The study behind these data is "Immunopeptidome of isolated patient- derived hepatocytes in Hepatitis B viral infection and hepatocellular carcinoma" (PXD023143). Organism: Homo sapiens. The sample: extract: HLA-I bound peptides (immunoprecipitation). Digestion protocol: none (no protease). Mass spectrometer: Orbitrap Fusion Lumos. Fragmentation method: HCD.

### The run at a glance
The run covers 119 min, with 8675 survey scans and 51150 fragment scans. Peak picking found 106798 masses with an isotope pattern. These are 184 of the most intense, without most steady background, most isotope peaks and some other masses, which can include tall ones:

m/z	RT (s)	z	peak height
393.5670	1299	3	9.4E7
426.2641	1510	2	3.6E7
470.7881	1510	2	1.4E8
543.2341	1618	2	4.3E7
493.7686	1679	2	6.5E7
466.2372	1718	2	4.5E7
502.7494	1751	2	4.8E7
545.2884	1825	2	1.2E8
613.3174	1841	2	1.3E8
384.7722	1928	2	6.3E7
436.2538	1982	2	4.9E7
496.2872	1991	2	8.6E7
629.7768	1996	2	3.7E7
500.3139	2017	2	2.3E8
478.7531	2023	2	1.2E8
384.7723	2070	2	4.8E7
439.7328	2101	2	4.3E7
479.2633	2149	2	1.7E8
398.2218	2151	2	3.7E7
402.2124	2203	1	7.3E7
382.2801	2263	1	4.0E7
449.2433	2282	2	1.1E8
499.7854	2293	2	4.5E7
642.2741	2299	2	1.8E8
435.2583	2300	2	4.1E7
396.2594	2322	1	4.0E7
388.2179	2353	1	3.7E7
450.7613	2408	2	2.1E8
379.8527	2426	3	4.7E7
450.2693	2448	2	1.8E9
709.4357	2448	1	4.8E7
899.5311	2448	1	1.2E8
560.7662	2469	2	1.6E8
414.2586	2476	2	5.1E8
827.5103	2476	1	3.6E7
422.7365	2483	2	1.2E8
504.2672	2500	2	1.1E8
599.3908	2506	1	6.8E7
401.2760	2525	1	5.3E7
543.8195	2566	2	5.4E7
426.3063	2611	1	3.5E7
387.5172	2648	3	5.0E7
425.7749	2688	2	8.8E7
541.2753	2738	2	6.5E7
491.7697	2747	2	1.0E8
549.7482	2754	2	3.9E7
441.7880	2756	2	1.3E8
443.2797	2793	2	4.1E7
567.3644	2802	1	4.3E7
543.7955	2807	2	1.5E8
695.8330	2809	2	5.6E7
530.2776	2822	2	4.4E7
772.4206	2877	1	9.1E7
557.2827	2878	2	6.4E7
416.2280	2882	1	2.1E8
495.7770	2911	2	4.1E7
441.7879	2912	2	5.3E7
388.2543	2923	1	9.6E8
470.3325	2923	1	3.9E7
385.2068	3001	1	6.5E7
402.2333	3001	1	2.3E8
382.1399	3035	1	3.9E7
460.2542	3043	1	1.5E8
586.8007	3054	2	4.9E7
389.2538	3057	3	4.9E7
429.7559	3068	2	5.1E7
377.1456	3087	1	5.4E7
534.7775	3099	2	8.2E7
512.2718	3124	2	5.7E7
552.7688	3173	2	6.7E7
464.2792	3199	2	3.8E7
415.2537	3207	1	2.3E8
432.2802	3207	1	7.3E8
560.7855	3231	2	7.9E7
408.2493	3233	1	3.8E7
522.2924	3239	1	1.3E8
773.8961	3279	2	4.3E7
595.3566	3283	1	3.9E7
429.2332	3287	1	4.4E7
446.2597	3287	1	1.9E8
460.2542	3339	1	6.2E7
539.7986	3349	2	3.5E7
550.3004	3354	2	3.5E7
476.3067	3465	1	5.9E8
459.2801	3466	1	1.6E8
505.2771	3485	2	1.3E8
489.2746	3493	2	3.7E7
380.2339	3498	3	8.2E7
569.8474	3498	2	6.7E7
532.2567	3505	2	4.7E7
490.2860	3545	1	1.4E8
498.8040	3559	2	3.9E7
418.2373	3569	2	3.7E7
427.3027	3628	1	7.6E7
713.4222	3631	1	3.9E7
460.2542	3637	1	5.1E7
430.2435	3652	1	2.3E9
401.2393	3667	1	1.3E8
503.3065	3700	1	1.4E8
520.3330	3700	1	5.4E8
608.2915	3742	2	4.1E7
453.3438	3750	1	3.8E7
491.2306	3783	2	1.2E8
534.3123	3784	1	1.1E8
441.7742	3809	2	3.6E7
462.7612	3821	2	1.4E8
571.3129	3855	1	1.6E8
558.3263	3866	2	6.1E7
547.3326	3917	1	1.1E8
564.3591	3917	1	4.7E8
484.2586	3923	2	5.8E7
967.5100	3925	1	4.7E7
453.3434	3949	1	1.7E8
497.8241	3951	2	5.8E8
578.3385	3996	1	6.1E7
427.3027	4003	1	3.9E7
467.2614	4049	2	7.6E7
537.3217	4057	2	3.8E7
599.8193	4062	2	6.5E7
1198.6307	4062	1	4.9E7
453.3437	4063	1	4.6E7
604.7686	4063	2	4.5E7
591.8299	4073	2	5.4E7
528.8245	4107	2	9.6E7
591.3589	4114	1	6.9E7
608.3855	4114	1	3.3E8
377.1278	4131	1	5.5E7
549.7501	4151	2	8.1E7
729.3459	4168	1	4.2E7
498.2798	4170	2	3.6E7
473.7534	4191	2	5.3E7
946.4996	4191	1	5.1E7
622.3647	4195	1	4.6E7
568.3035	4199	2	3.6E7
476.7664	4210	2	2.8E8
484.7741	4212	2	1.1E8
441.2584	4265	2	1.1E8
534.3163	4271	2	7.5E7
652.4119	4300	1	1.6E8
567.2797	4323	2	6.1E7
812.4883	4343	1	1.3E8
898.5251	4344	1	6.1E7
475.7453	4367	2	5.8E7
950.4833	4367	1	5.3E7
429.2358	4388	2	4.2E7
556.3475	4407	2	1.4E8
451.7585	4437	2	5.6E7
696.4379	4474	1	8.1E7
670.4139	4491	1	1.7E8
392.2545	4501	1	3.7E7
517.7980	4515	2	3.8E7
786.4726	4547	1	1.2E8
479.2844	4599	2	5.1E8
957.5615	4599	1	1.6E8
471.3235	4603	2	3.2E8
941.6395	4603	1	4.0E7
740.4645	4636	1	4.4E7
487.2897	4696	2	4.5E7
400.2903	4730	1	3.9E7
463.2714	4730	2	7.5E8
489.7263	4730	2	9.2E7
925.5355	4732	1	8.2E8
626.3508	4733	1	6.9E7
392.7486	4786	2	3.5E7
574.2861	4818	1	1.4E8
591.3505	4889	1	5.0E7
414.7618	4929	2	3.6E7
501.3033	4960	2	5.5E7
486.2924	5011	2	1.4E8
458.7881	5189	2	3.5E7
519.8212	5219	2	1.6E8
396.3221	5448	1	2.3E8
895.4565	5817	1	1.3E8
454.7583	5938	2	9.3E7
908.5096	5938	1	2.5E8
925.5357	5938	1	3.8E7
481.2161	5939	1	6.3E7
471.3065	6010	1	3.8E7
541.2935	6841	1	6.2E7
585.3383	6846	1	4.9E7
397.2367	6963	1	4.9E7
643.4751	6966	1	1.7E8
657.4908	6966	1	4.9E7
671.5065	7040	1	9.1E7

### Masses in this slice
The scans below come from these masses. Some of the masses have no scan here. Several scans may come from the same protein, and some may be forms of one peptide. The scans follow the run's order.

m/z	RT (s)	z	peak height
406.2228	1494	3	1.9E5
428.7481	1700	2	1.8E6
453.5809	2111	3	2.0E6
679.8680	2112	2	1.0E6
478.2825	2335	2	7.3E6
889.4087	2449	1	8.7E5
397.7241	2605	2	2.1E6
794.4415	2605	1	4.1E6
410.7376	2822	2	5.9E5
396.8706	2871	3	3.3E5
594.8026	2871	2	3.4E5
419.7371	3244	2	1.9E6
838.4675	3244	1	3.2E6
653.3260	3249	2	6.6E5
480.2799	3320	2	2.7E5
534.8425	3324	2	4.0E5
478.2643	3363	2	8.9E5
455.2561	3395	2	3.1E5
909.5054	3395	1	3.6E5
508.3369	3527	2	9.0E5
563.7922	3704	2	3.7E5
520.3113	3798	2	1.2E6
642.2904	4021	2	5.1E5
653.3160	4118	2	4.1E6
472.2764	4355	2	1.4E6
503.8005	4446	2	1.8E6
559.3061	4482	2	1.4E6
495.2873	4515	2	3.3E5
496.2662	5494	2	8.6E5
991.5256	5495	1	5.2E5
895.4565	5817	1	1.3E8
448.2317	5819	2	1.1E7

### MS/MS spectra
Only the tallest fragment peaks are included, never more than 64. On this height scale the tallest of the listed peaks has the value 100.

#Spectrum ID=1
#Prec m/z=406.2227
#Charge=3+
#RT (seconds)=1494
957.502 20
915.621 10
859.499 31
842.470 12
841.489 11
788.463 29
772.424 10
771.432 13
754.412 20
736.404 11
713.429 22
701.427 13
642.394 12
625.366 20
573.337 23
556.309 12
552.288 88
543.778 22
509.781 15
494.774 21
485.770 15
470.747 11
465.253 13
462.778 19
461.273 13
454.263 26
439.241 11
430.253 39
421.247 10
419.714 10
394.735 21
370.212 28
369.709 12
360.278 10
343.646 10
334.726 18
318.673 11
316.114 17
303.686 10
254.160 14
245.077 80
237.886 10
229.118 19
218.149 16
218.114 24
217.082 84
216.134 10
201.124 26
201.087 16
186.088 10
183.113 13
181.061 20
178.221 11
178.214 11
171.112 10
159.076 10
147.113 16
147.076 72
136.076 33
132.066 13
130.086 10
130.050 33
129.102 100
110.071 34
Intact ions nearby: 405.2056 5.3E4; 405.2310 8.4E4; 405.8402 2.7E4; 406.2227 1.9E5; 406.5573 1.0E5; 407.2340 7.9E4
Possible peptides: {"IDEASKKLNAQ": 0.99}
Source protein: Apolipoprotein A-I (APOA1, P15497, Bos taurus), a common contaminant
Annotated peaks: 130.050 [y1-NH3+]; 147.076 [y1+]; 159.076 [internal AS]; 186.088 [internal NA]; 201.087 [y2-NH3+]; 201.124 [a2+]; 216.134 [internal SK]; 217.082 [internal DE-CO]; 218.114 [y2+]; 229.118 [b2+]; 245.077 [internal DE]; 316.114 [internal DEA]; 394.735 [y7++]; 421.247 [y8-H2O++]; 430.253 [y8++]; 485.770 [y9-H2O++]; 494.774 [y9++]; 543.778 [y10-NH3++]; 552.288 [y10++]; 556.309 [y5-NH3+]; 573.337 [y5+]; 701.427 [y6+]; 754.412 [b7-H2O+]; 771.432 [y7-NH3+]; 772.424 [b7+]; 788.463 [y7+]; 841.489 [y8-H2O+]; 842.470 [y8-NH3+]; 859.499 [y8+]

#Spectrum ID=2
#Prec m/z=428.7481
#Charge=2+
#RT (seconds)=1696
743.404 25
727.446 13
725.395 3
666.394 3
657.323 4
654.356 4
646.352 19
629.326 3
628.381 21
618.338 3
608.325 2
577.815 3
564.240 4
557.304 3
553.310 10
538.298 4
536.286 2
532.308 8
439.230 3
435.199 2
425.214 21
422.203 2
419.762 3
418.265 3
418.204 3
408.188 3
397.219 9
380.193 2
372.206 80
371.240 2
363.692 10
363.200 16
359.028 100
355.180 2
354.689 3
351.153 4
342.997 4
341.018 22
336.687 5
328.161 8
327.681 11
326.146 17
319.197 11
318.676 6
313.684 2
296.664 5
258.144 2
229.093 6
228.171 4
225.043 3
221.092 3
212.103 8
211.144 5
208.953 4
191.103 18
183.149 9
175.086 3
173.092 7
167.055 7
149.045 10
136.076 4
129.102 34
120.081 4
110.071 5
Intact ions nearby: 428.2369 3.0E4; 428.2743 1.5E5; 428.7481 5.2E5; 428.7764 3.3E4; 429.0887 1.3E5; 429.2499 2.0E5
Possible peptides: {"IPNNVKTA": 0.50, "LPNNVKTA": 0.50}
Leucine and isoleucine cannot be told apart here.
Source protein: Tubulin beta chain (TUBB, P07437) (or a close relative)
Annotated peaks (first sequence): 173.092 [y2-H2O+]; 183.149 [a2+]; 191.103 [y2+]; 211.144 [b2+]; 258.144 [y5-NH3++]; 319.197 [y3+]; 326.146 [internal PNN]; 328.161 [internal NNV]; 363.200 [y7-H2O++]; 363.692 [y7-NH3++]; 372.206 [y7++]; 418.265 [y4+]; 422.203 [b4-NH3+]; 425.214 [internal PNNV]; 439.230 [b4+]; 532.308 [y5+]; 538.298 [b5+]; 553.310 [internal PNNVK]; 629.326 [y6-NH3+]; 646.352 [y6+]; 654.356 [internal PNNVKT]; 666.394 [b6+]; 725.395 [y7-H2O+]; 743.404 [y7+]

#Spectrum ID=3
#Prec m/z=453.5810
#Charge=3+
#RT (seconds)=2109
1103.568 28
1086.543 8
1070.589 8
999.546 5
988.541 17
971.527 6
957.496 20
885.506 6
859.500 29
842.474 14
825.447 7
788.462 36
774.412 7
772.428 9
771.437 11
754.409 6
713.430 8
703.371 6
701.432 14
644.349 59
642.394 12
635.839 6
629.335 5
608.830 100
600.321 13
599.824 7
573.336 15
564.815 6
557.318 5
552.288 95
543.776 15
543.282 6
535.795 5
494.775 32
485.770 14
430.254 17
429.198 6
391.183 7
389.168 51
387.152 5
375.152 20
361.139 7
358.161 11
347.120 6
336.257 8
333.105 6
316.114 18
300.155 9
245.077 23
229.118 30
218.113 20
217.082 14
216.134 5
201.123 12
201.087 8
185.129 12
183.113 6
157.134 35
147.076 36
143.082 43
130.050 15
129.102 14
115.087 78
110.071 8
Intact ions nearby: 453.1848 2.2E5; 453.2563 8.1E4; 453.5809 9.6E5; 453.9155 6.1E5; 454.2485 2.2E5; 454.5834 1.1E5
Relative to scan 1, the neutral mass is about 142.07 Da heavier. The peaks in common include that scan's y2+, y5+, y6+, y7+, y8+, y8++, y9++ and y10++.
Possible peptides: {"AAIDEASKKLNAQ": 0.99}
Source protein: Apolipoprotein A-I (APOA1, P15497, Bos taurus), a common contaminant
Annotated peaks: 115.087 [a2+]; 130.050 [y1-NH3+]; 143.082 [b2+]; 147.076 [y1+]; 157.134 [internal AI-CO]; 185.129 [internal AI]; 201.087 [y2-NH3+]; 201.123 [internal ID-CO]; 216.134 [internal SK]; 217.082 [internal DE-CO]; 218.113 [y2+]; 229.118 [internal ID]; 245.077 [internal DE]; 300.155 [internal AID]; 316.114 [internal DEA]; 358.161 [internal IDE]; 429.198 [internal AIDE]; 430.254 [y8++]; 485.770 [y9-H2O++]; 494.775 [y9++]; 543.282 [y10-H2O++]; 543.776 [y10-NH3++]; 552.288 [y10++]; 573.336 [y5+]; 599.824 [y11-H2O++]; 600.321 [y11-NH3++]; 608.830 [y11++]; 635.839 [y12-NH3++]; 644.349 [y12++]; 701.432 [y6+]; 771.437 [y7-NH3+]; 788.462 [y7+]; 842.474 [y8-NH3+]; 859.500 [y8+]; 988.541 [y9+]; 1086.543 [y10-NH3+]; 1103.568 [y10+]

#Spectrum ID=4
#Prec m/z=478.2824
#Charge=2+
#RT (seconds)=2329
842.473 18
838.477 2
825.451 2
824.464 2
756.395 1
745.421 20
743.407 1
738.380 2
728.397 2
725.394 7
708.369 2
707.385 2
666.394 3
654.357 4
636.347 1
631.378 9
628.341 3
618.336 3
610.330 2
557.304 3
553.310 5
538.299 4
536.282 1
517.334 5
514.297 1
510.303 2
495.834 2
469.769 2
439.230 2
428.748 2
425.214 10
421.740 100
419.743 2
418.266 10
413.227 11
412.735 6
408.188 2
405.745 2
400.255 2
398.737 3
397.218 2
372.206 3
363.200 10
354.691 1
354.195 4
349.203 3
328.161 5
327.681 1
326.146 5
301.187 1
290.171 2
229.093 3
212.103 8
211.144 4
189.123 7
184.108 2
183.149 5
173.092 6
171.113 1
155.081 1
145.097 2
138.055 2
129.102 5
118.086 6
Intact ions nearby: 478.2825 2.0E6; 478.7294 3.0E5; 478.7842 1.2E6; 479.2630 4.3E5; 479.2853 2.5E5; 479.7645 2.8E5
Possible peptides: {"IPNNVKTAV": 0.50, "LPNNVKTAV": 0.50}
Leucine and isoleucine cannot be told apart here.
Source protein: Tubulin beta chain (TUBB, P07437) (or a close relative)
Annotated peaks (first sequence): 118.086 [y1+]; 145.097 [internal TA-CO]; 155.081 [internal TA-H2O]; 171.113 [y2-H2O+]; 173.092 [internal TA]; 183.149 [a2+]; 184.108 [internal PN-CO]; 189.123 [y2+]; 211.144 [b2+]; 212.103 [internal PN]; 229.093 [internal NN]; 290.171 [y3+]; 301.187 [internal KTA]; 326.146 [internal PNN]; 328.161 [internal NNV]; 400.255 [y4-H2O+]; 412.735 [y8-H2O++]; 413.227 [y8-NH3++]; 418.266 [y4+]; 419.743 [b8++]; 421.740 [y8++]; 425.214 [internal PNNV]; 439.230 [b4+]; 469.769 [precursor-NH3++]; 510.303 [a5+]; 517.334 [y5+]; 538.299 [b5+]; 553.310 [internal PNNVK]; 631.378 [y6+]; 654.357 [internal PNNVKT]; 666.394 [b6+]; 728.397 [y7-NH3+]; 745.421 [y7+]; 824.464 [y8-H2O+]; 825.451 [y8-NH3+]; 838.477 [b8+]; 842.473 [y8+]

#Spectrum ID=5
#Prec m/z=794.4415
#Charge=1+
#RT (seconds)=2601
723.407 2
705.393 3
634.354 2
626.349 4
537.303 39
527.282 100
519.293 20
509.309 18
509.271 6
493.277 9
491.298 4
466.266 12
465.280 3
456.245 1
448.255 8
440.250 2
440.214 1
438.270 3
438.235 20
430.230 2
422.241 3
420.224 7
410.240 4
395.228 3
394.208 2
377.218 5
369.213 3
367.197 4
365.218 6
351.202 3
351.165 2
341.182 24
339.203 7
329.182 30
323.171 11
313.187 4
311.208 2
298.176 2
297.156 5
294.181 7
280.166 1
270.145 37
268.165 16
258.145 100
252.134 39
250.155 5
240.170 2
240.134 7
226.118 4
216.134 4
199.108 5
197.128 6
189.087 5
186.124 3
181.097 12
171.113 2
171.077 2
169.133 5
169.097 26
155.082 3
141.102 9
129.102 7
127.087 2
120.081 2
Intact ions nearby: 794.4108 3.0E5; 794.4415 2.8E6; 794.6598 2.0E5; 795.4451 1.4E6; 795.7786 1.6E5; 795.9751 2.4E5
Possible peptides: {"APVPTAPAA": 0.99}
Source protein: Reticulon-4 (RTN4, Q9NQC3)
Annotated peaks: 141.102 [a2+]; 169.097 [b2+]; 169.133 [internal PV-CO]; 171.113 [internal PT-CO]; 181.097 [internal PT-H2O]; 197.128 [internal PV]; 199.108 [internal PT]; 240.134 [y3-H2O+]; 240.170 [a3+]; 252.134 [internal PTA-H2O]; 258.145 [y3+]; 268.165 [b3+]; 270.145 [internal PTA]; 280.166 [internal VPT-H2O]; 294.181 [internal PVP]; 298.176 [internal VPT]; 329.182 [y4+]; 341.182 [internal TAPA]; 365.218 [b4+]; 367.197 [internal PTAP]; 369.213 [internal VPTA]; 395.228 [internal PVPT]; 430.230 [y5+]; 438.235 [internal PTAPA]; 438.270 [a5+]; 448.255 [b5-H2O+]; 466.266 [b5+]; 509.271 [y6-H2O+]; 509.309 [a6+]; 519.293 [b6-H2O+]; 527.282 [y6+]; 537.303 [b6+]; 626.349 [y7+]; 634.354 [b7+]; 705.393 [b8+]; 723.407 [y8+]

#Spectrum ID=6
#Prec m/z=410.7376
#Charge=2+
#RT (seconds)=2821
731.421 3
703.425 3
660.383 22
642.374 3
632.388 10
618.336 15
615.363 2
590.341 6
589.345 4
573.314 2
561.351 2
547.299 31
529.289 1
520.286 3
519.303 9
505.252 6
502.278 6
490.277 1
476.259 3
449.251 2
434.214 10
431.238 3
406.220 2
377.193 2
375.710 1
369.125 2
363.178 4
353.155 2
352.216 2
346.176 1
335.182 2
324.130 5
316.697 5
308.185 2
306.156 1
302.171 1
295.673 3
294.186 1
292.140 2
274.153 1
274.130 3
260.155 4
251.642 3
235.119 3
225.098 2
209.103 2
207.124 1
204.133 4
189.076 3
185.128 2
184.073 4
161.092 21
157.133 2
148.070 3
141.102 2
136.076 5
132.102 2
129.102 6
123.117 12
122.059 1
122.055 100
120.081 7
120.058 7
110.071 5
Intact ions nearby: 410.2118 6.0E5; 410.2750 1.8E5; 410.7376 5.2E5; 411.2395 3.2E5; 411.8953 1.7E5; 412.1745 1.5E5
Possible peptides: {"GPHAALLAA": 0.99}
Source protein: Polyamine deacetylase HDAC10 (HDAC10, Q969S8)
Annotated peaks: 110.071 [imm H]; 161.092 [y2+]; 274.130 [b3-H2O+]; 274.153 [b6++]; 292.140 [b3+]; 306.156 [internal PHA]; 335.182 [a4+]; 363.178 [b4+]; 377.193 [internal PHAA]; 406.220 [a5+]; 434.214 [b5+]; 490.277 [internal PHAAL]; 519.303 [a6+]; 529.289 [b6-H2O+]; 547.299 [b6+]; 632.388 [a7+]; 642.374 [b7-H2O+]; 660.383 [b7+]; 703.425 [a8+]; 731.421 [b8+]

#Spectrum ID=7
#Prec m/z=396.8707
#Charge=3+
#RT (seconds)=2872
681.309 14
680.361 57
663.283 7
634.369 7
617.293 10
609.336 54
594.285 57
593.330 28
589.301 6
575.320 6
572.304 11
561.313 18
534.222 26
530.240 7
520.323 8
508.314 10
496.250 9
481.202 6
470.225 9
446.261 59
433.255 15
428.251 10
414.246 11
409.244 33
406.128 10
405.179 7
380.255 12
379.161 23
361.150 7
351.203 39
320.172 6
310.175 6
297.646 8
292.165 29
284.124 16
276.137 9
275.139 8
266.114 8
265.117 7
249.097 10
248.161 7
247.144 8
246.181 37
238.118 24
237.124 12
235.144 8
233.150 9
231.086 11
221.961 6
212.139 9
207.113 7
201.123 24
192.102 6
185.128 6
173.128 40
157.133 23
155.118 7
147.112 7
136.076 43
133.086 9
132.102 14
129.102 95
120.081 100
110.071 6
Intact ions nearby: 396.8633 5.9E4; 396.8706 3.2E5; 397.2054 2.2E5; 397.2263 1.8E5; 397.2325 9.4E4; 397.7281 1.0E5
Possible peptides: {"KM[Oxidation]EEFVYKV": 0.99}
Source protein: Adiponectin receptor protein 1 (ADIPOR1, Q96A54)
Annotated peaks: 120.081 [imm F]; 136.076 [imm Y]; 212.139 [b2-CH4SO+]; 246.181 [y2+]; 276.137 [b2+]; 405.179 [b3+]; 406.128 [internal M[Oxidation]EE]; 409.244 [y3+]; 470.225 [b4-CH4SO+]; 508.314 [y4+]; 534.222 [b4+]; 617.293 [b5-CH4SO+]; 663.283 [b5-H2O+]

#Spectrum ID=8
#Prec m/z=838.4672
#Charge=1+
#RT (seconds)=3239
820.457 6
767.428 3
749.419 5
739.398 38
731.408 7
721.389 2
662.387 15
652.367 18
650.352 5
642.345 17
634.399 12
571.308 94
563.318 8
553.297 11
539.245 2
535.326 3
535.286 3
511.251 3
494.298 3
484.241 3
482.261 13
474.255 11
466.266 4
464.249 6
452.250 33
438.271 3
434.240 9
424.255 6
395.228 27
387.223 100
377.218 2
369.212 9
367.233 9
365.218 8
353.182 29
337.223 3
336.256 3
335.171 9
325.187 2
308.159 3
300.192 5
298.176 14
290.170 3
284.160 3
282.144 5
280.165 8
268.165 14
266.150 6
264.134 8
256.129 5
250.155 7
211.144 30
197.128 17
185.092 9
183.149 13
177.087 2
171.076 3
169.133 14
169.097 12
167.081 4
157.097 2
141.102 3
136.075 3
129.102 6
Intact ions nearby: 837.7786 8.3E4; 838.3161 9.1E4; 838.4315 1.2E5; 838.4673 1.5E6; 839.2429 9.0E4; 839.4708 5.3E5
Possible peptides: {"VPAPSPLSA": 0.99}
Source protein: Reticulon-4 (RTN4, Q9NQC3)
Annotated peaks: 141.102 [internal PA-CO]; 157.097 [internal PS-CO]; 167.081 [internal PS-H2O]; 169.097 [internal PA]; 169.133 [a2+]; 177.087 [y2+]; 183.149 [internal PL-CO]; 185.092 [internal PS]; 197.128 [b2+]; 211.144 [internal PL]; 256.129 [internal APS]; 264.134 [internal PSP-H2O]; 266.150 [internal PAP]; 268.165 [b3+]; 280.165 [internal SPL-H2O]; 282.144 [internal PSP]; 290.170 [y3+]; 298.176 [internal SPL]; 337.223 [a4+]; 353.182 [internal PAPS]; 365.218 [b4+]; 369.212 [y4-H2O+]; 387.223 [y4+]; 395.228 [internal PSPL]; 424.255 [a5+]; 434.240 [b5-H2O+]; 452.250 [b5+]; 474.255 [y5+]; 482.261 [internal PSPLS]; 553.297 [y6-H2O+]; 563.318 [internal PAPSPL]; 571.308 [y6+]; 642.345 [y7+]; 662.387 [b7+]; 721.389 [y8-H2O+]; 731.408 [b8-H2O+]; 739.398 [y8+]; 749.419 [b8+]; 820.457 [precursor-H2O+]

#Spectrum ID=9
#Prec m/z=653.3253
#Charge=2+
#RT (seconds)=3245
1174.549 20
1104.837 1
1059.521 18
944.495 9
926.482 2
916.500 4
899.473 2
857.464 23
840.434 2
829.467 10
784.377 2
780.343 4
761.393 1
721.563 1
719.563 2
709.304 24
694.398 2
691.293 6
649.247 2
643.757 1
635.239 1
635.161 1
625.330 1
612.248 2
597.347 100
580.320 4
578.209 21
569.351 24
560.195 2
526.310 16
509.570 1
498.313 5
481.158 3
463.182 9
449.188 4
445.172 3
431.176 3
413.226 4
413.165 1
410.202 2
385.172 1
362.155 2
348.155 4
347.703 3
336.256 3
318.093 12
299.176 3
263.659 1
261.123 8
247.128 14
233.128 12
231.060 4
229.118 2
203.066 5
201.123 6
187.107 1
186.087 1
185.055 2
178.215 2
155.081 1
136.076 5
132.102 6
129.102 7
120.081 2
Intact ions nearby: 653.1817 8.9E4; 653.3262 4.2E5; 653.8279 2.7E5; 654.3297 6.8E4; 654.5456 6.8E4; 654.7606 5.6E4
Possible peptides: {"RQQLAPYSDDL": 0.99}
Source protein: Apolipoprotein A-I (APOA1, P15497, Bos taurus), a common contaminant
Annotated peaks: 132.102 [y1+]; 136.076 [imm Y]; 185.055 [internal SD-H2O]; 203.066 [internal SD]; 229.118 [y2-H2O+]; 231.060 [internal DD]; 233.128 [internal PY-CO]; 247.128 [y2+]; 261.123 [internal PY]; 299.176 [b5++]; 318.093 [internal SDD]; 347.703 [b6++]; 348.155 [internal PYS]; 362.155 [y3+]; 413.226 [b3+]; 431.176 [y4-H2O+]; 449.188 [y4+]; 463.182 [internal PYSD]; 481.158 [internal YSDD]; 498.313 [a4+]; 526.310 [b4+]; 569.351 [a5+]; 578.209 [internal PYSDD]; 580.320 [b5-NH3+]; 597.347 [b5+]; 612.248 [y5+]; 691.293 [y6-H2O+]; 694.398 [b6+]; 709.304 [y6+]; 780.343 [y7+]; 829.467 [a7+]; 840.434 [b7-NH3+]; 857.464 [b7+]; 916.500 [a8+]; 926.482 [b8-H2O+]; 944.495 [b8+]; 1059.521 [b9+]; 1174.549 [b10+]

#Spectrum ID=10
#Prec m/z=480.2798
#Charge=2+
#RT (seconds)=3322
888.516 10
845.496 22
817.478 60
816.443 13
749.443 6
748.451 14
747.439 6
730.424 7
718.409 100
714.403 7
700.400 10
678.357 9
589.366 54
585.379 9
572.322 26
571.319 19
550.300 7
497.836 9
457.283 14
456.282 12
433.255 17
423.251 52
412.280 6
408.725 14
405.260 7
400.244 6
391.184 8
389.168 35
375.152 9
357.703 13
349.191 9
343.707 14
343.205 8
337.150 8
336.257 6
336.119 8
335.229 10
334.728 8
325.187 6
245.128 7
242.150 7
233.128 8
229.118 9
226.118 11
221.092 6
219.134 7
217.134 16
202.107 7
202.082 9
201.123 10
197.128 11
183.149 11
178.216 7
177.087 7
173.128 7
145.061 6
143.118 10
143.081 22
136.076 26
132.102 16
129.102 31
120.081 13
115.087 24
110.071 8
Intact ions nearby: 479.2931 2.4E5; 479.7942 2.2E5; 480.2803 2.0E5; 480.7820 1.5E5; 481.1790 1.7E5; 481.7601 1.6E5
Possible peptides: {"AAVETRLSL": 0.99}
Source protein: F-box only protein 28 (FBXO28, Q9NVF7)
Annotated peaks: 115.087 [a2+]; 132.102 [y1+]; 143.081 [b2+]; 201.123 [y2-H2O+]; 219.134 [y2+]; 242.150 [b3+]; 589.366 [y5+]; 700.400 [y6-H2O+]; 718.409 [y6+]; 817.478 [y7+]; 888.516 [y8+]

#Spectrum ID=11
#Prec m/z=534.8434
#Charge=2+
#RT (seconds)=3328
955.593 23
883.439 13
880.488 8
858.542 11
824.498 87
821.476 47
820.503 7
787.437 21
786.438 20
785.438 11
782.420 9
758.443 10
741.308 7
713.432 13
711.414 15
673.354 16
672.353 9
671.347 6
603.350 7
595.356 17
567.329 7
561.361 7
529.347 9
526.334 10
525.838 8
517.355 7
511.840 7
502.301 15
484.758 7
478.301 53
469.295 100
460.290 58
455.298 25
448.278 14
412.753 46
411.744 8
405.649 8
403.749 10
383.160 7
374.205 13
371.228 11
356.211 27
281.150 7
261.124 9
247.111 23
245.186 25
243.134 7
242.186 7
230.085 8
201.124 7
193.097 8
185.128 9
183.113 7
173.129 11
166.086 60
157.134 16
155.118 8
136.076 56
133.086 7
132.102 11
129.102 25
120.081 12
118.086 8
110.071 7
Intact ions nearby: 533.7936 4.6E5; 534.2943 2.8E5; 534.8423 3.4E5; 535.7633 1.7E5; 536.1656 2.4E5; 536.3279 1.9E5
Possible peptides: {"LPLRDTKLL": 0.99}
Source protein: AF4/FMR2 family member 1 (AFF1, P51825)
Annotated peaks: 132.102 [y1+]; 245.186 [y2+]; 403.749 [b7-H2O++]; 412.753 [b7++]; 460.290 [b8-H2O++]; 469.295 [b8++]; 478.301 [y8++]; 525.838 [precursor-H2O++]; 526.334 [precursor-NH3++]; 595.356 [b5+]; 711.414 [internal PLRDTK]; 824.498 [b7+]; 858.542 [y7+]; 955.593 [y8+]

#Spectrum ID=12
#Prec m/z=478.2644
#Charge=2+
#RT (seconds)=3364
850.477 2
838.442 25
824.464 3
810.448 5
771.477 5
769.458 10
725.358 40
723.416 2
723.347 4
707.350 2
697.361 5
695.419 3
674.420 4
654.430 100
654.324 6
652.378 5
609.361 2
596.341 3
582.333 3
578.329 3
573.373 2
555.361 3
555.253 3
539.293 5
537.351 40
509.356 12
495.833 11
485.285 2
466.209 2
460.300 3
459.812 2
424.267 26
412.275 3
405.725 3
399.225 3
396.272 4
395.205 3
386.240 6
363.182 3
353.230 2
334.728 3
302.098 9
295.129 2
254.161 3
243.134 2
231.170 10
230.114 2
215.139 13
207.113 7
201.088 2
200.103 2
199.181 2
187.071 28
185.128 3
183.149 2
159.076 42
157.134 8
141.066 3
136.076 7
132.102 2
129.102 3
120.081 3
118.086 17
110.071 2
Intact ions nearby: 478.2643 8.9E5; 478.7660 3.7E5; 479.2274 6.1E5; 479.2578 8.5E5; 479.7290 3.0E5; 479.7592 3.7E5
Possible peptides: {"DADPRVALV": 0.99}
Source protein: Zinc finger CCCH-type antiviral protein 1 (ZC3HAV1, Q7Z2W4)
Annotated peaks: 118.086 [y1+]; 157.134 [internal AL-CO]; 159.076 [a2+]; 185.128 [internal AL]; 187.071 [b2+]; 231.170 [y2+]; 254.161 [internal PR]; 302.098 [b3+]; 353.230 [internal PRV]; 363.182 [b7++]; 424.267 [internal PRVA]; 537.351 [internal PRVAL]; 555.253 [b5+]; 654.324 [b6+]; 654.430 [y6+]; 697.361 [a7+]; 707.350 [b7-H2O+]; 725.358 [b7+]; 769.458 [y7+]; 810.448 [a8+]; 838.442 [b8+]

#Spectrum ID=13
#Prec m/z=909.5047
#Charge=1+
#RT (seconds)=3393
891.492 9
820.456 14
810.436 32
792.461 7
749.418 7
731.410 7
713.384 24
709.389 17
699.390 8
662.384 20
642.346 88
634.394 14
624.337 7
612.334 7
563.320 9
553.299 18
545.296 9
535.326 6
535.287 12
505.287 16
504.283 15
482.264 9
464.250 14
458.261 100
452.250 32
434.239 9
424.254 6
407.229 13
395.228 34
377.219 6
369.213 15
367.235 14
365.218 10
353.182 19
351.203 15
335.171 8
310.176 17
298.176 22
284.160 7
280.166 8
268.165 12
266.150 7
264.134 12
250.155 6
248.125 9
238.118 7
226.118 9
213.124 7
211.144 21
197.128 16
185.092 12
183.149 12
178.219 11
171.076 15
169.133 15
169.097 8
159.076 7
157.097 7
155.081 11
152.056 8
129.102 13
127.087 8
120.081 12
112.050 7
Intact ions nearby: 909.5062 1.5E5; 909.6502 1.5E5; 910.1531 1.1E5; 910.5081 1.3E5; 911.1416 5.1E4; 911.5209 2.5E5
Relative to scan 8, this peptide measures about 71.04 Da heavier. Shared peaks include that scan's b2+, b3+, b4+, b5+, b7+ and b8+. Shifted by that mass: scan 8's y2+ to 248.125 (y3+ here), y4+ to 458.261 (y5+ here), y5+ to 545.296 (y6+ here), y6+ to 642.346 (y7+ here), y7+ to 713.384 (y8+ here).
Possible peptides: {"VPAPSPLSAA": 0.99}
Source protein: Reticulon-4 (RTN4, Q9NQC3)
Annotated peaks: 157.097 [internal PS-CO]; 159.076 [internal SA]; 169.097 [internal PA]; 169.133 [a2+]; 183.149 [internal PL-CO]; 185.092 [internal PS]; 197.128 [b2+]; 211.144 [internal PL]; 248.125 [y3+]; 266.150 [internal PAP]; 268.165 [b3+]; 280.166 [internal SPL-H2O]; 298.176 [internal SPL]; 353.182 [internal PAPS]; 365.218 [b4+]; 369.213 [internal PLSA]; 395.228 [internal PSPL]; 424.254 [a5+]; 434.239 [b5-H2O+]; 452.250 [b5+]; 458.261 [y5+]; 482.264 [internal PSPLS]; 545.296 [y6+]; 553.299 [internal PSPLSA]; 563.320 [internal PAPSPL]; 624.337 [y7-H2O+]; 634.394 [a7+]; 642.346 [y7+]; 662.384 [b7+]; 713.384 [y8+]; 731.410 [b8-H2O+]; 749.418 [b8+]; 792.461 [a9+]; 810.436 [y9+]; 820.456 [b9+]; 891.492 [precursor-H2O+]

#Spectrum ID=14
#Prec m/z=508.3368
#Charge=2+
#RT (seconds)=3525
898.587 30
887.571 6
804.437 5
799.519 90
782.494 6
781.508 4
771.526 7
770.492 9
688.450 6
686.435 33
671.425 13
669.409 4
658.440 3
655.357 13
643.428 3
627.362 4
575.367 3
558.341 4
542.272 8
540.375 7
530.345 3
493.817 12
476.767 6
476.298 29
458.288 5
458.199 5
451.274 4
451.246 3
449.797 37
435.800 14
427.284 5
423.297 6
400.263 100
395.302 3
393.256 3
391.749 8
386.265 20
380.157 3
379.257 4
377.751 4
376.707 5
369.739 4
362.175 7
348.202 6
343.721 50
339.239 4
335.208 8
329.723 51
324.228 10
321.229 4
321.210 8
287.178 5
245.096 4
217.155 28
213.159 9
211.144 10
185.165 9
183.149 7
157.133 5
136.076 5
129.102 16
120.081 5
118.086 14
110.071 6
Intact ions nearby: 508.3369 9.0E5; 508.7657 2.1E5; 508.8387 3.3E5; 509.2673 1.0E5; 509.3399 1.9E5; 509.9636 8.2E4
Possible peptides: {"KPLHPLLVV": 0.99}
Source protein: Zinc phosphodiesterase ELAC protein 2 (ELAC2, Q9BQ52)
Annotated peaks: 110.071 [imm H]; 118.086 [y1+]; 183.149 [internal PL-CO]; 185.165 [internal LV-CO]; 211.144 [internal PL]; 213.159 [internal LV]; 217.155 [y2+]; 287.178 [b5++]; 321.229 [b3-H2O+]; 324.228 [internal PLL]; 335.208 [b6-NH3++]; 339.239 [b3+]; 343.721 [b6++]; 348.202 [internal PLH]; 391.749 [b7-NH3++]; 400.263 [b7++]; 423.297 [internal PLLV]; 449.797 [b8++]; 458.288 [b4-H2O+]; 476.298 [b4+]; 540.375 [y5+]; 558.341 [internal PLHPL]; 658.440 [a6+]; 669.409 [b6-NH3+]; 671.425 [internal PLHPLL]; 686.435 [b6+]; 771.526 [a7+]; 781.508 [b7-H2O+]; 782.494 [b7-NH3+]; 799.519 [b7+]; 887.571 [y8+]; 898.587 [b8+]

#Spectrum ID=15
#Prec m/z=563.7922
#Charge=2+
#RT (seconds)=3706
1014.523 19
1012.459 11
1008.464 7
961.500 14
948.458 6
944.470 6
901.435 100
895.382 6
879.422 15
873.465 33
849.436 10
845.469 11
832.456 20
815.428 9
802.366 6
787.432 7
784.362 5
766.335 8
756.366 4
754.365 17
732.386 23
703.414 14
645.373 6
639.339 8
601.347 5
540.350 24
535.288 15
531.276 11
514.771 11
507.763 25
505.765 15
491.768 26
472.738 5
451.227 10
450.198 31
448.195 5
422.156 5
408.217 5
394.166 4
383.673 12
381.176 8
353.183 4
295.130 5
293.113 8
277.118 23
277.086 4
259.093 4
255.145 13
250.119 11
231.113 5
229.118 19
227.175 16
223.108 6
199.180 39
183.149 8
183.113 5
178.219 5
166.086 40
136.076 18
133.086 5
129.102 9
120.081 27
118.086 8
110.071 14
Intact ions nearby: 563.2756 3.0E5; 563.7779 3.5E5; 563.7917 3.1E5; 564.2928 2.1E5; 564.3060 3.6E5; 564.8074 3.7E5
Possible peptides: {"KQLAVYEEF": 0.99}
Source protein: CCR4-NOT transcription complex subunit 1 (CNOT1, A5YKK6)
Annotated peaks: 120.081 [imm F]; 136.076 [imm Y]; 166.086 [y1+]; 277.118 [y2-H2O+]; 295.130 [y2+]; 408.217 [b7-NH3++]; 422.156 [internal YEE]; 472.738 [b8-NH3++]; 540.350 [b5+]; 703.414 [b6+]; 815.428 [b7-NH3+]; 832.456 [b7+]; 944.470 [b8-NH3+]; 961.500 [b8+]

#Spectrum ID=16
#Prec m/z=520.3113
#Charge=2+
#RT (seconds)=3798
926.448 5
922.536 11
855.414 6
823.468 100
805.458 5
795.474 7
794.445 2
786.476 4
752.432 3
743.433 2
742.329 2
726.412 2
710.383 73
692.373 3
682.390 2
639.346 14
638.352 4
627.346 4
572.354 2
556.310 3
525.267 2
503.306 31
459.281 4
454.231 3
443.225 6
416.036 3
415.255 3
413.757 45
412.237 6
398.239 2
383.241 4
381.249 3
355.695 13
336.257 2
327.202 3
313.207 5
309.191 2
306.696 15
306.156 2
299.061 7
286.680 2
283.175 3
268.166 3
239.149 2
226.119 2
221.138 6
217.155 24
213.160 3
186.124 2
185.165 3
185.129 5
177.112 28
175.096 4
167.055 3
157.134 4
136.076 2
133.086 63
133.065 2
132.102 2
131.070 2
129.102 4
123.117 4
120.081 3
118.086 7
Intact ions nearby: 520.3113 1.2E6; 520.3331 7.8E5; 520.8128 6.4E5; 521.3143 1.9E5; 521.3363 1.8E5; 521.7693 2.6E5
Possible peptides: {"GKADAPVALVV": 0.99}
Source protein: Zinc phosphodiesterase ELAC protein 2 (ELAC2, Q9BQ52)
Annotated peaks: 118.086 [y1+]; 157.134 [internal AL-CO]; 185.129 [internal AL]; 185.165 [internal LV-CO]; 186.124 [b2+]; 213.160 [internal LV]; 217.155 [y2+]; 239.149 [b3-H2O+]; 268.166 [internal APV]; 355.695 [b8++]; 381.249 [internal PVAL]; 412.237 [b9++]; 443.225 [b5+]; 639.346 [b7+]; 682.390 [a8+]; 692.373 [b8-H2O+]; 710.383 [b8+]; 795.474 [a9+]; 805.458 [b9-H2O+]; 823.468 [b9+]; 922.536 [b10+]

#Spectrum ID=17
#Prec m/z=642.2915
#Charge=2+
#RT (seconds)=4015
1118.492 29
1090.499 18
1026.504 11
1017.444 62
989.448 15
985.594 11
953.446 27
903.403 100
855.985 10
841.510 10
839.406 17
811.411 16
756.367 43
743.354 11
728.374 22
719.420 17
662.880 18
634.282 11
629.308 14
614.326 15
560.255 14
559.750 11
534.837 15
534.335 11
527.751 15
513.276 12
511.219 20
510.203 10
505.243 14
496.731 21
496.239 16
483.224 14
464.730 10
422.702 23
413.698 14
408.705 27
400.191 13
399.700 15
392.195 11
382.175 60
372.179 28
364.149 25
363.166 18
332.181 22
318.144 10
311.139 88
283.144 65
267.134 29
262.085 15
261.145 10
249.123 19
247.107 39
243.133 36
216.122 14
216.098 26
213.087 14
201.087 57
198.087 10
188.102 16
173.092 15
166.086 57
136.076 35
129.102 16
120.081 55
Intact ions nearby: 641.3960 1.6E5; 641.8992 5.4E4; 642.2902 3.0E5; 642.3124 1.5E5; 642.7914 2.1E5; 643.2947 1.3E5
Possible peptides: no peptide assigned

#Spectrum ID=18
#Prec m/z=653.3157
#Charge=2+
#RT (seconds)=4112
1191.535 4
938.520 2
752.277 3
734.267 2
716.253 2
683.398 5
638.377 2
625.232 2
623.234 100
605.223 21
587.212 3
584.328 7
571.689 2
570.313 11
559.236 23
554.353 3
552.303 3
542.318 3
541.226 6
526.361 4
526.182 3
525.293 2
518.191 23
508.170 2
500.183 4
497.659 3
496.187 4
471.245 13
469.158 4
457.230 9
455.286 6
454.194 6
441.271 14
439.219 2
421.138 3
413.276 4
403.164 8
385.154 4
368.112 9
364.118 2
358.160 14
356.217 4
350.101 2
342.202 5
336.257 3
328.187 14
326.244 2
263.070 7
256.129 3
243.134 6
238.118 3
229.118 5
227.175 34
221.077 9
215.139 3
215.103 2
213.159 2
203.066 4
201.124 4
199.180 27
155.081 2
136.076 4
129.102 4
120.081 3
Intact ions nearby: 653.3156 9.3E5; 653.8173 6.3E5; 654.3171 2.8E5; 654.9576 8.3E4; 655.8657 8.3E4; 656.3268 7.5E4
Possible peptides: {"ILVDLEPGTM[Oxidation]DS": 0.99}
Source protein: Tubulin beta chain (TUBB, P07437) (or a close relative)
Annotated peaks: 155.081 [internal PG]; 199.180 [a2+]; 201.124 [internal DL-CO]; 203.066 [y2-H2O+]; 213.159 [internal LV]; 215.103 [internal VD]; 215.139 [internal LE-CO]; 221.077 [y2+]; 227.175 [b2+]; 229.118 [internal DL]; 238.118 [internal PGT-H2O]; 243.134 [internal LE]; 256.129 [internal PGT]; 263.070 [internal M[Oxidation]D]; 326.244 [b3+]; 328.187 [internal LVD]; 350.101 [y3-H2O+]; 358.160 [internal DLE]; 364.118 [internal TM[Oxidation]D]; 368.112 [y3+]; 403.164 [internal PGTM[Oxidation]]; 413.276 [a4+]; 421.138 [internal GTM[Oxidation]D]; 441.271 [b4+]; 457.230 [internal VDLE]; 469.158 [y4+]; 508.170 [y5-H2O+]; 518.191 [internal PGTM[Oxidation]D]; 526.182 [y5+]; 526.361 [a5+]; 554.353 [b5+]; 559.236 [y6-CH4SO+]; 605.223 [y6-H2O+]; 623.234 [y6+]; 683.398 [b6+]; 734.267 [y7-H2O+]; 752.277 [y7+]; 938.520 [b9+]

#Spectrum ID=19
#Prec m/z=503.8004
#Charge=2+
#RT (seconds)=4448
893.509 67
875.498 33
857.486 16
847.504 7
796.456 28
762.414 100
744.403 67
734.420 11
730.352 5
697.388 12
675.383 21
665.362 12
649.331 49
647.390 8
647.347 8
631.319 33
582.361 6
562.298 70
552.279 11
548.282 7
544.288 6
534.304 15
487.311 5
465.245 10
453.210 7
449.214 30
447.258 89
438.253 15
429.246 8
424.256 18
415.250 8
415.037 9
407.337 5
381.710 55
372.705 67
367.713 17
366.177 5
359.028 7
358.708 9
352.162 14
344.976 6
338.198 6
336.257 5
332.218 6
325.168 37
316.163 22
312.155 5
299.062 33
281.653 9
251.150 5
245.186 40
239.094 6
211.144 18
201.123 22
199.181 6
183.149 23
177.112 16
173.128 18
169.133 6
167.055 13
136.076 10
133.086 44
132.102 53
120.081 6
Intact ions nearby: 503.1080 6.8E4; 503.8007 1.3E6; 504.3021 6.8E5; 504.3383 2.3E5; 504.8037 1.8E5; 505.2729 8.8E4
Possible peptides: {"LPVDHISLI": 0.99}
Source protein: Neutral amino acid transporter B(0) (SLC1A5, Q15758)
Annotated peaks: 132.102 [y1+]; 173.128 [internal IS-CO]; 183.149 [a2+]; 201.123 [internal IS]; 211.144 [b2+]; 245.186 [y2+]; 251.150 [internal HI]; 281.653 [b5++]; 312.155 [internal PVD]; 332.218 [y3+]; 338.198 [b6++]; 352.162 [internal VDH]; 366.177 [internal DHI]; 372.705 [b7-H2O++]; 381.710 [b7++]; 429.246 [b8-H2O++]; 438.253 [b8++]; 447.258 [y8++]; 449.214 [internal PVDH]; 453.210 [internal DHIS]; 465.245 [internal VDHI]; 534.304 [a5+]; 544.288 [b5-H2O+]; 562.298 [b5+]; 582.361 [y5+]; 647.390 [a6+]; 649.331 [internal PVDHIS]; 675.383 [b6+]; 697.388 [y6+]; 734.420 [a7+]; 744.403 [b7-H2O+]; 762.414 [b7+]; 796.456 [y7+]; 847.504 [a8+]; 857.486 [b8-H2O+]; 875.498 [b8+]; 893.509 [y8+]

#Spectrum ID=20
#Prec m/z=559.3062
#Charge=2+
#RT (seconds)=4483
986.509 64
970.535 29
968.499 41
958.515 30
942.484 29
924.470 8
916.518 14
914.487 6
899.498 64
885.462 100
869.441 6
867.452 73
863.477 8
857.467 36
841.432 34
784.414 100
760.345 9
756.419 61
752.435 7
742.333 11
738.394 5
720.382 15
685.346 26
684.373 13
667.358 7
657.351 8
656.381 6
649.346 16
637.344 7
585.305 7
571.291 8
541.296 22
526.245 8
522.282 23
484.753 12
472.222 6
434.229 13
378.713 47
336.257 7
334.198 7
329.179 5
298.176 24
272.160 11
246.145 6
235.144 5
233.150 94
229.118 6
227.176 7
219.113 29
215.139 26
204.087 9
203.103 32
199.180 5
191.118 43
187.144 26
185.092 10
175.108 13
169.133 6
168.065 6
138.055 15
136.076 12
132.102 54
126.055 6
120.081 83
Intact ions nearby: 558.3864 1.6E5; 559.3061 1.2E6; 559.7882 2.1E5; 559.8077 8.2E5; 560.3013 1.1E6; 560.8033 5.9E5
Possible peptides: {"FAFRYVTTI": 0.99}
Source protein: Transcription initiation factor TFIID subunit 9B (TAF9B, Q9HBM6) (or a close relative)
Annotated peaks: 120.081 [imm F]; 132.102 [y1+]; 136.076 [imm Y]; 175.108 [internal TT-CO]; 185.092 [internal TT-H2O]; 191.118 [a2+]; 203.103 [internal TT]; 215.139 [y2-H2O+]; 219.113 [b2+]; 233.150 [y2+]; 334.198 [y3+]; 434.229 [b7-H2O++]; 484.753 [b8-H2O++]; 522.282 [b4+]; 657.351 [a5+]; 685.346 [b5+]; 752.435 [y6+]; 756.419 [a6+]; 784.414 [b6+]; 857.467 [a7+]; 867.452 [b7-H2O+]; 885.462 [b7+]; 899.498 [y7+]; 958.515 [a8+]; 968.499 [b8-H2O+]; 970.535 [y8+]; 986.509 [b8+]

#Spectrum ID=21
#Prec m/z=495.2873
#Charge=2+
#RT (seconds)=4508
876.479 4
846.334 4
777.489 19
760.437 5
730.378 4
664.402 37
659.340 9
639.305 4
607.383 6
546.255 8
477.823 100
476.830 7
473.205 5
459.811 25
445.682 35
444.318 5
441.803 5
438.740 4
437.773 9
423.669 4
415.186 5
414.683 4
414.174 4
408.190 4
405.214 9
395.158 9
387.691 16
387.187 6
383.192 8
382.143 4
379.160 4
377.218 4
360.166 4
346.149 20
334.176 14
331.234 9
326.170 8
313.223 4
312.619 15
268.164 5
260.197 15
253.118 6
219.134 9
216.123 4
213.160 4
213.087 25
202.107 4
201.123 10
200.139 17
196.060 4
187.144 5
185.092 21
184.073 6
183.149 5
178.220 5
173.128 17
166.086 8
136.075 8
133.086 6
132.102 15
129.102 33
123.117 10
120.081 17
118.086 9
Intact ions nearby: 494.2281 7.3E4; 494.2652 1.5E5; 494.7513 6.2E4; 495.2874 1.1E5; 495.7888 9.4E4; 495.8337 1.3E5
Possible peptides: {"DPLGYIAKI": 0.99}
Source protein: Lysine-specific demethylase 5C (KDM5C, P41229) (or a close relative)
Annotated peaks: 132.102 [y1+]; 136.075 [imm Y]; 185.092 [a2+]; 213.087 [b2+]; 260.197 [y2+]; 268.164 [internal PLG]; 313.223 [y3-H2O+]; 326.170 [b3+]; 331.234 [y3+]; 334.176 [internal LGY]; 383.192 [b4+]; 405.214 [internal GYIA]; 437.773 [y8++]; 444.318 [y4+]; 546.255 [b5+]; 607.383 [y5+]; 659.340 [b6+]; 664.402 [y6+]; 730.378 [b7+]; 777.489 [y7+]

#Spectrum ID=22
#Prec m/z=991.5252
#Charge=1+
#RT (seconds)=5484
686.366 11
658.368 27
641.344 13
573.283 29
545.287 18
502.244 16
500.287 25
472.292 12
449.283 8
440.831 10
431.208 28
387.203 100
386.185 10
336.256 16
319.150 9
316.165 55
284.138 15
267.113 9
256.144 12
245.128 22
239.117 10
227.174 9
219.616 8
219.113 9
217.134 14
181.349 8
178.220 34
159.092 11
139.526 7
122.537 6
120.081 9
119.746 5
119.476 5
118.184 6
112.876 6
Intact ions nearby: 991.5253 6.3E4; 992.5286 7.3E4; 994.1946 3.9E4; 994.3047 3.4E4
Possible peptides: {"WPFAAISTV": 0.99}
Source protein: Lysophosphatidylcholine acyltransferase 2 (LPCAT2, Q7L5N7)
Annotated peaks: 120.081 [imm F]; 159.092 [imm W]; 256.144 [a2+]; 284.138 [b2+]; 316.165 [internal PFA]; 387.203 [internal PFAA]; 431.208 [b3+]; 500.287 [internal PFAAI]; 502.244 [b4+]; 545.287 [a5+]; 573.283 [b5+]; 658.368 [a6+]; 686.366 [b6+]

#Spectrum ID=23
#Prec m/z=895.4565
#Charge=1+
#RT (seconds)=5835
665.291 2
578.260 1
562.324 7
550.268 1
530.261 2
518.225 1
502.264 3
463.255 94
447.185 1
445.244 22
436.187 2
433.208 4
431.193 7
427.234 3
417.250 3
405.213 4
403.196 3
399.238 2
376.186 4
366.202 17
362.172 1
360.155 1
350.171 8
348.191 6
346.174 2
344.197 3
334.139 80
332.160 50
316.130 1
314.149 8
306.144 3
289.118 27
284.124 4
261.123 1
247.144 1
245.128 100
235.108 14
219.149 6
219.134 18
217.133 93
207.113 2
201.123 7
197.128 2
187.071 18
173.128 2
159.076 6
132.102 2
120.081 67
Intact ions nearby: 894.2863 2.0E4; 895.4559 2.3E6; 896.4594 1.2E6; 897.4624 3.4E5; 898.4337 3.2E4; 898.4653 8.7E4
Possible peptides: {"DAFVPFSI": 0.99}
Source protein: Cytochrome P450 2A13 (CYP2A13, Q16696) (or a close relative)
Annotated peaks: 120.081 [imm F]; 132.102 [y1+]; 159.076 [a2+]; 187.071 [b2+]; 197.128 [internal VP]; 201.123 [y2-H2O+]; 207.113 [internal FS-CO]; 217.133 [internal PF-CO]; 219.134 [y2+]; 219.149 [internal FV-CO]; 235.108 [internal FS]; 245.128 [internal PF]; 247.144 [internal FV]; 306.144 [a3+]; 314.149 [internal PFS-H2O]; 332.160 [internal PFS]; 334.139 [b3+]; 344.197 [internal FVP]; 348.191 [y3-H2O+]; 366.202 [y3+]; 405.213 [a4+]; 433.208 [b4+]; 445.244 [y4-H2O+]; 463.255 [y4+]; 502.264 [a5+]; 530.261 [b5+]; 562.324 [y5+]

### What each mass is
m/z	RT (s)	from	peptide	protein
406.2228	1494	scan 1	IDEASKKLNAQ	APOA1 of Bos taurus, a contaminant
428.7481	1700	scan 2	IPNNVKTA (I or L uncertain)	TUBB (or a close relative)
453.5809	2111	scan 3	AAIDEASKKLNAQ	APOA1 of Bos taurus, a contaminant
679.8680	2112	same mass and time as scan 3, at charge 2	AAIDEASKKLNAQ	APOA1 of Bos taurus, a contaminant
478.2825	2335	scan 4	IPNNVKTAV (I or L uncertain)	TUBB (or a close relative)
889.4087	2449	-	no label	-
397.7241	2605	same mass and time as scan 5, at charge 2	APVPTAPAA	RTN4
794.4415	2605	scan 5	APVPTAPAA	RTN4
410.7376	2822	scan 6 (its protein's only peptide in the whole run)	GPHAALLAA	HDAC10 (rests on one peptide)
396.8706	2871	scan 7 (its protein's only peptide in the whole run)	KM[Oxidation]EEFVYKV	ADIPOR1 (rests on one peptide)
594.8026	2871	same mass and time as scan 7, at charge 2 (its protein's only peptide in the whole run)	KM[Oxidation]EEFVYKV	ADIPOR1 (rests on one peptide)
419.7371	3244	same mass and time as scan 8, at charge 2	VPAPSPLSA	RTN4
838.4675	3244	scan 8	VPAPSPLSA	RTN4
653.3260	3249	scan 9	RQQLAPYSDDL	APOA1 of Bos taurus, a contaminant
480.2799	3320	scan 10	AAVETRLSL	FBXO28
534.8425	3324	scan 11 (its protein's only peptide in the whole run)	LPLRDTKLL	AFF1 (rests on one peptide)
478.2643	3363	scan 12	DADPRVALV	ZC3HAV1
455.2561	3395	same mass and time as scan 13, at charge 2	VPAPSPLSAA	RTN4
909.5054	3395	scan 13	VPAPSPLSAA	RTN4
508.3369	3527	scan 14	KPLHPLLVV	ELAC2
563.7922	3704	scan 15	KQLAVYEEF	CNOT1
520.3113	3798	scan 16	GKADAPVALVV	ELAC2
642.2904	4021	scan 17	no label	-
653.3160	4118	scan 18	ILVDLEPGTM[Oxidation]DS	TUBB (or a close relative)
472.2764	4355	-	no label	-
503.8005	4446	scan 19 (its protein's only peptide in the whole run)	LPVDHISLI	SLC1A5 (rests on one peptide)
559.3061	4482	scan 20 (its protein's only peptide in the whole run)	FAFRYVTTI	TAF9B (or a close relative) (rests on one peptide)
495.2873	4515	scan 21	DPLGYIAKI	KDM5C (or a close relative)
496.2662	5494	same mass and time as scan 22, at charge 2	WPFAAISTV	LPCAT2
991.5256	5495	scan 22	WPFAAISTV	LPCAT2
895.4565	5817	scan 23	DAFVPFSI	CYP2A13 (or a close relative)
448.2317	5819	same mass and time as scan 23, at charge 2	DAFVPFSI	CYP2A13 (or a close relative)

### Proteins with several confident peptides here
- Scans 1, 3 and 9: 3 peptides of Apolipoprotein A-I (APOA1, P15497, Bos taurus), a common contaminant. These scans cover residues 183-193 and 253-265 of its 265 residues.
- Scans 2, 4 and 18: 3 peptides of Tubulin beta chain (TUBB, P07437). These scans cover residues 64-75 and 345-353 of its 444 residues. Each could also come from a close relative.
- Scans 5, 8 and 13: 3 peptides of Reticulon-4 (RTN4, Q9NQC3). These scans cover residues 66-74 and 117-126 of its 1192 residues.
- Scans 14 and 16: 2 peptides of Zinc phosphodiesterase ELAC protein 2 (ELAC2, Q9BQ52). These scans cover residues 331-341 and 571-579 of its 826 residues.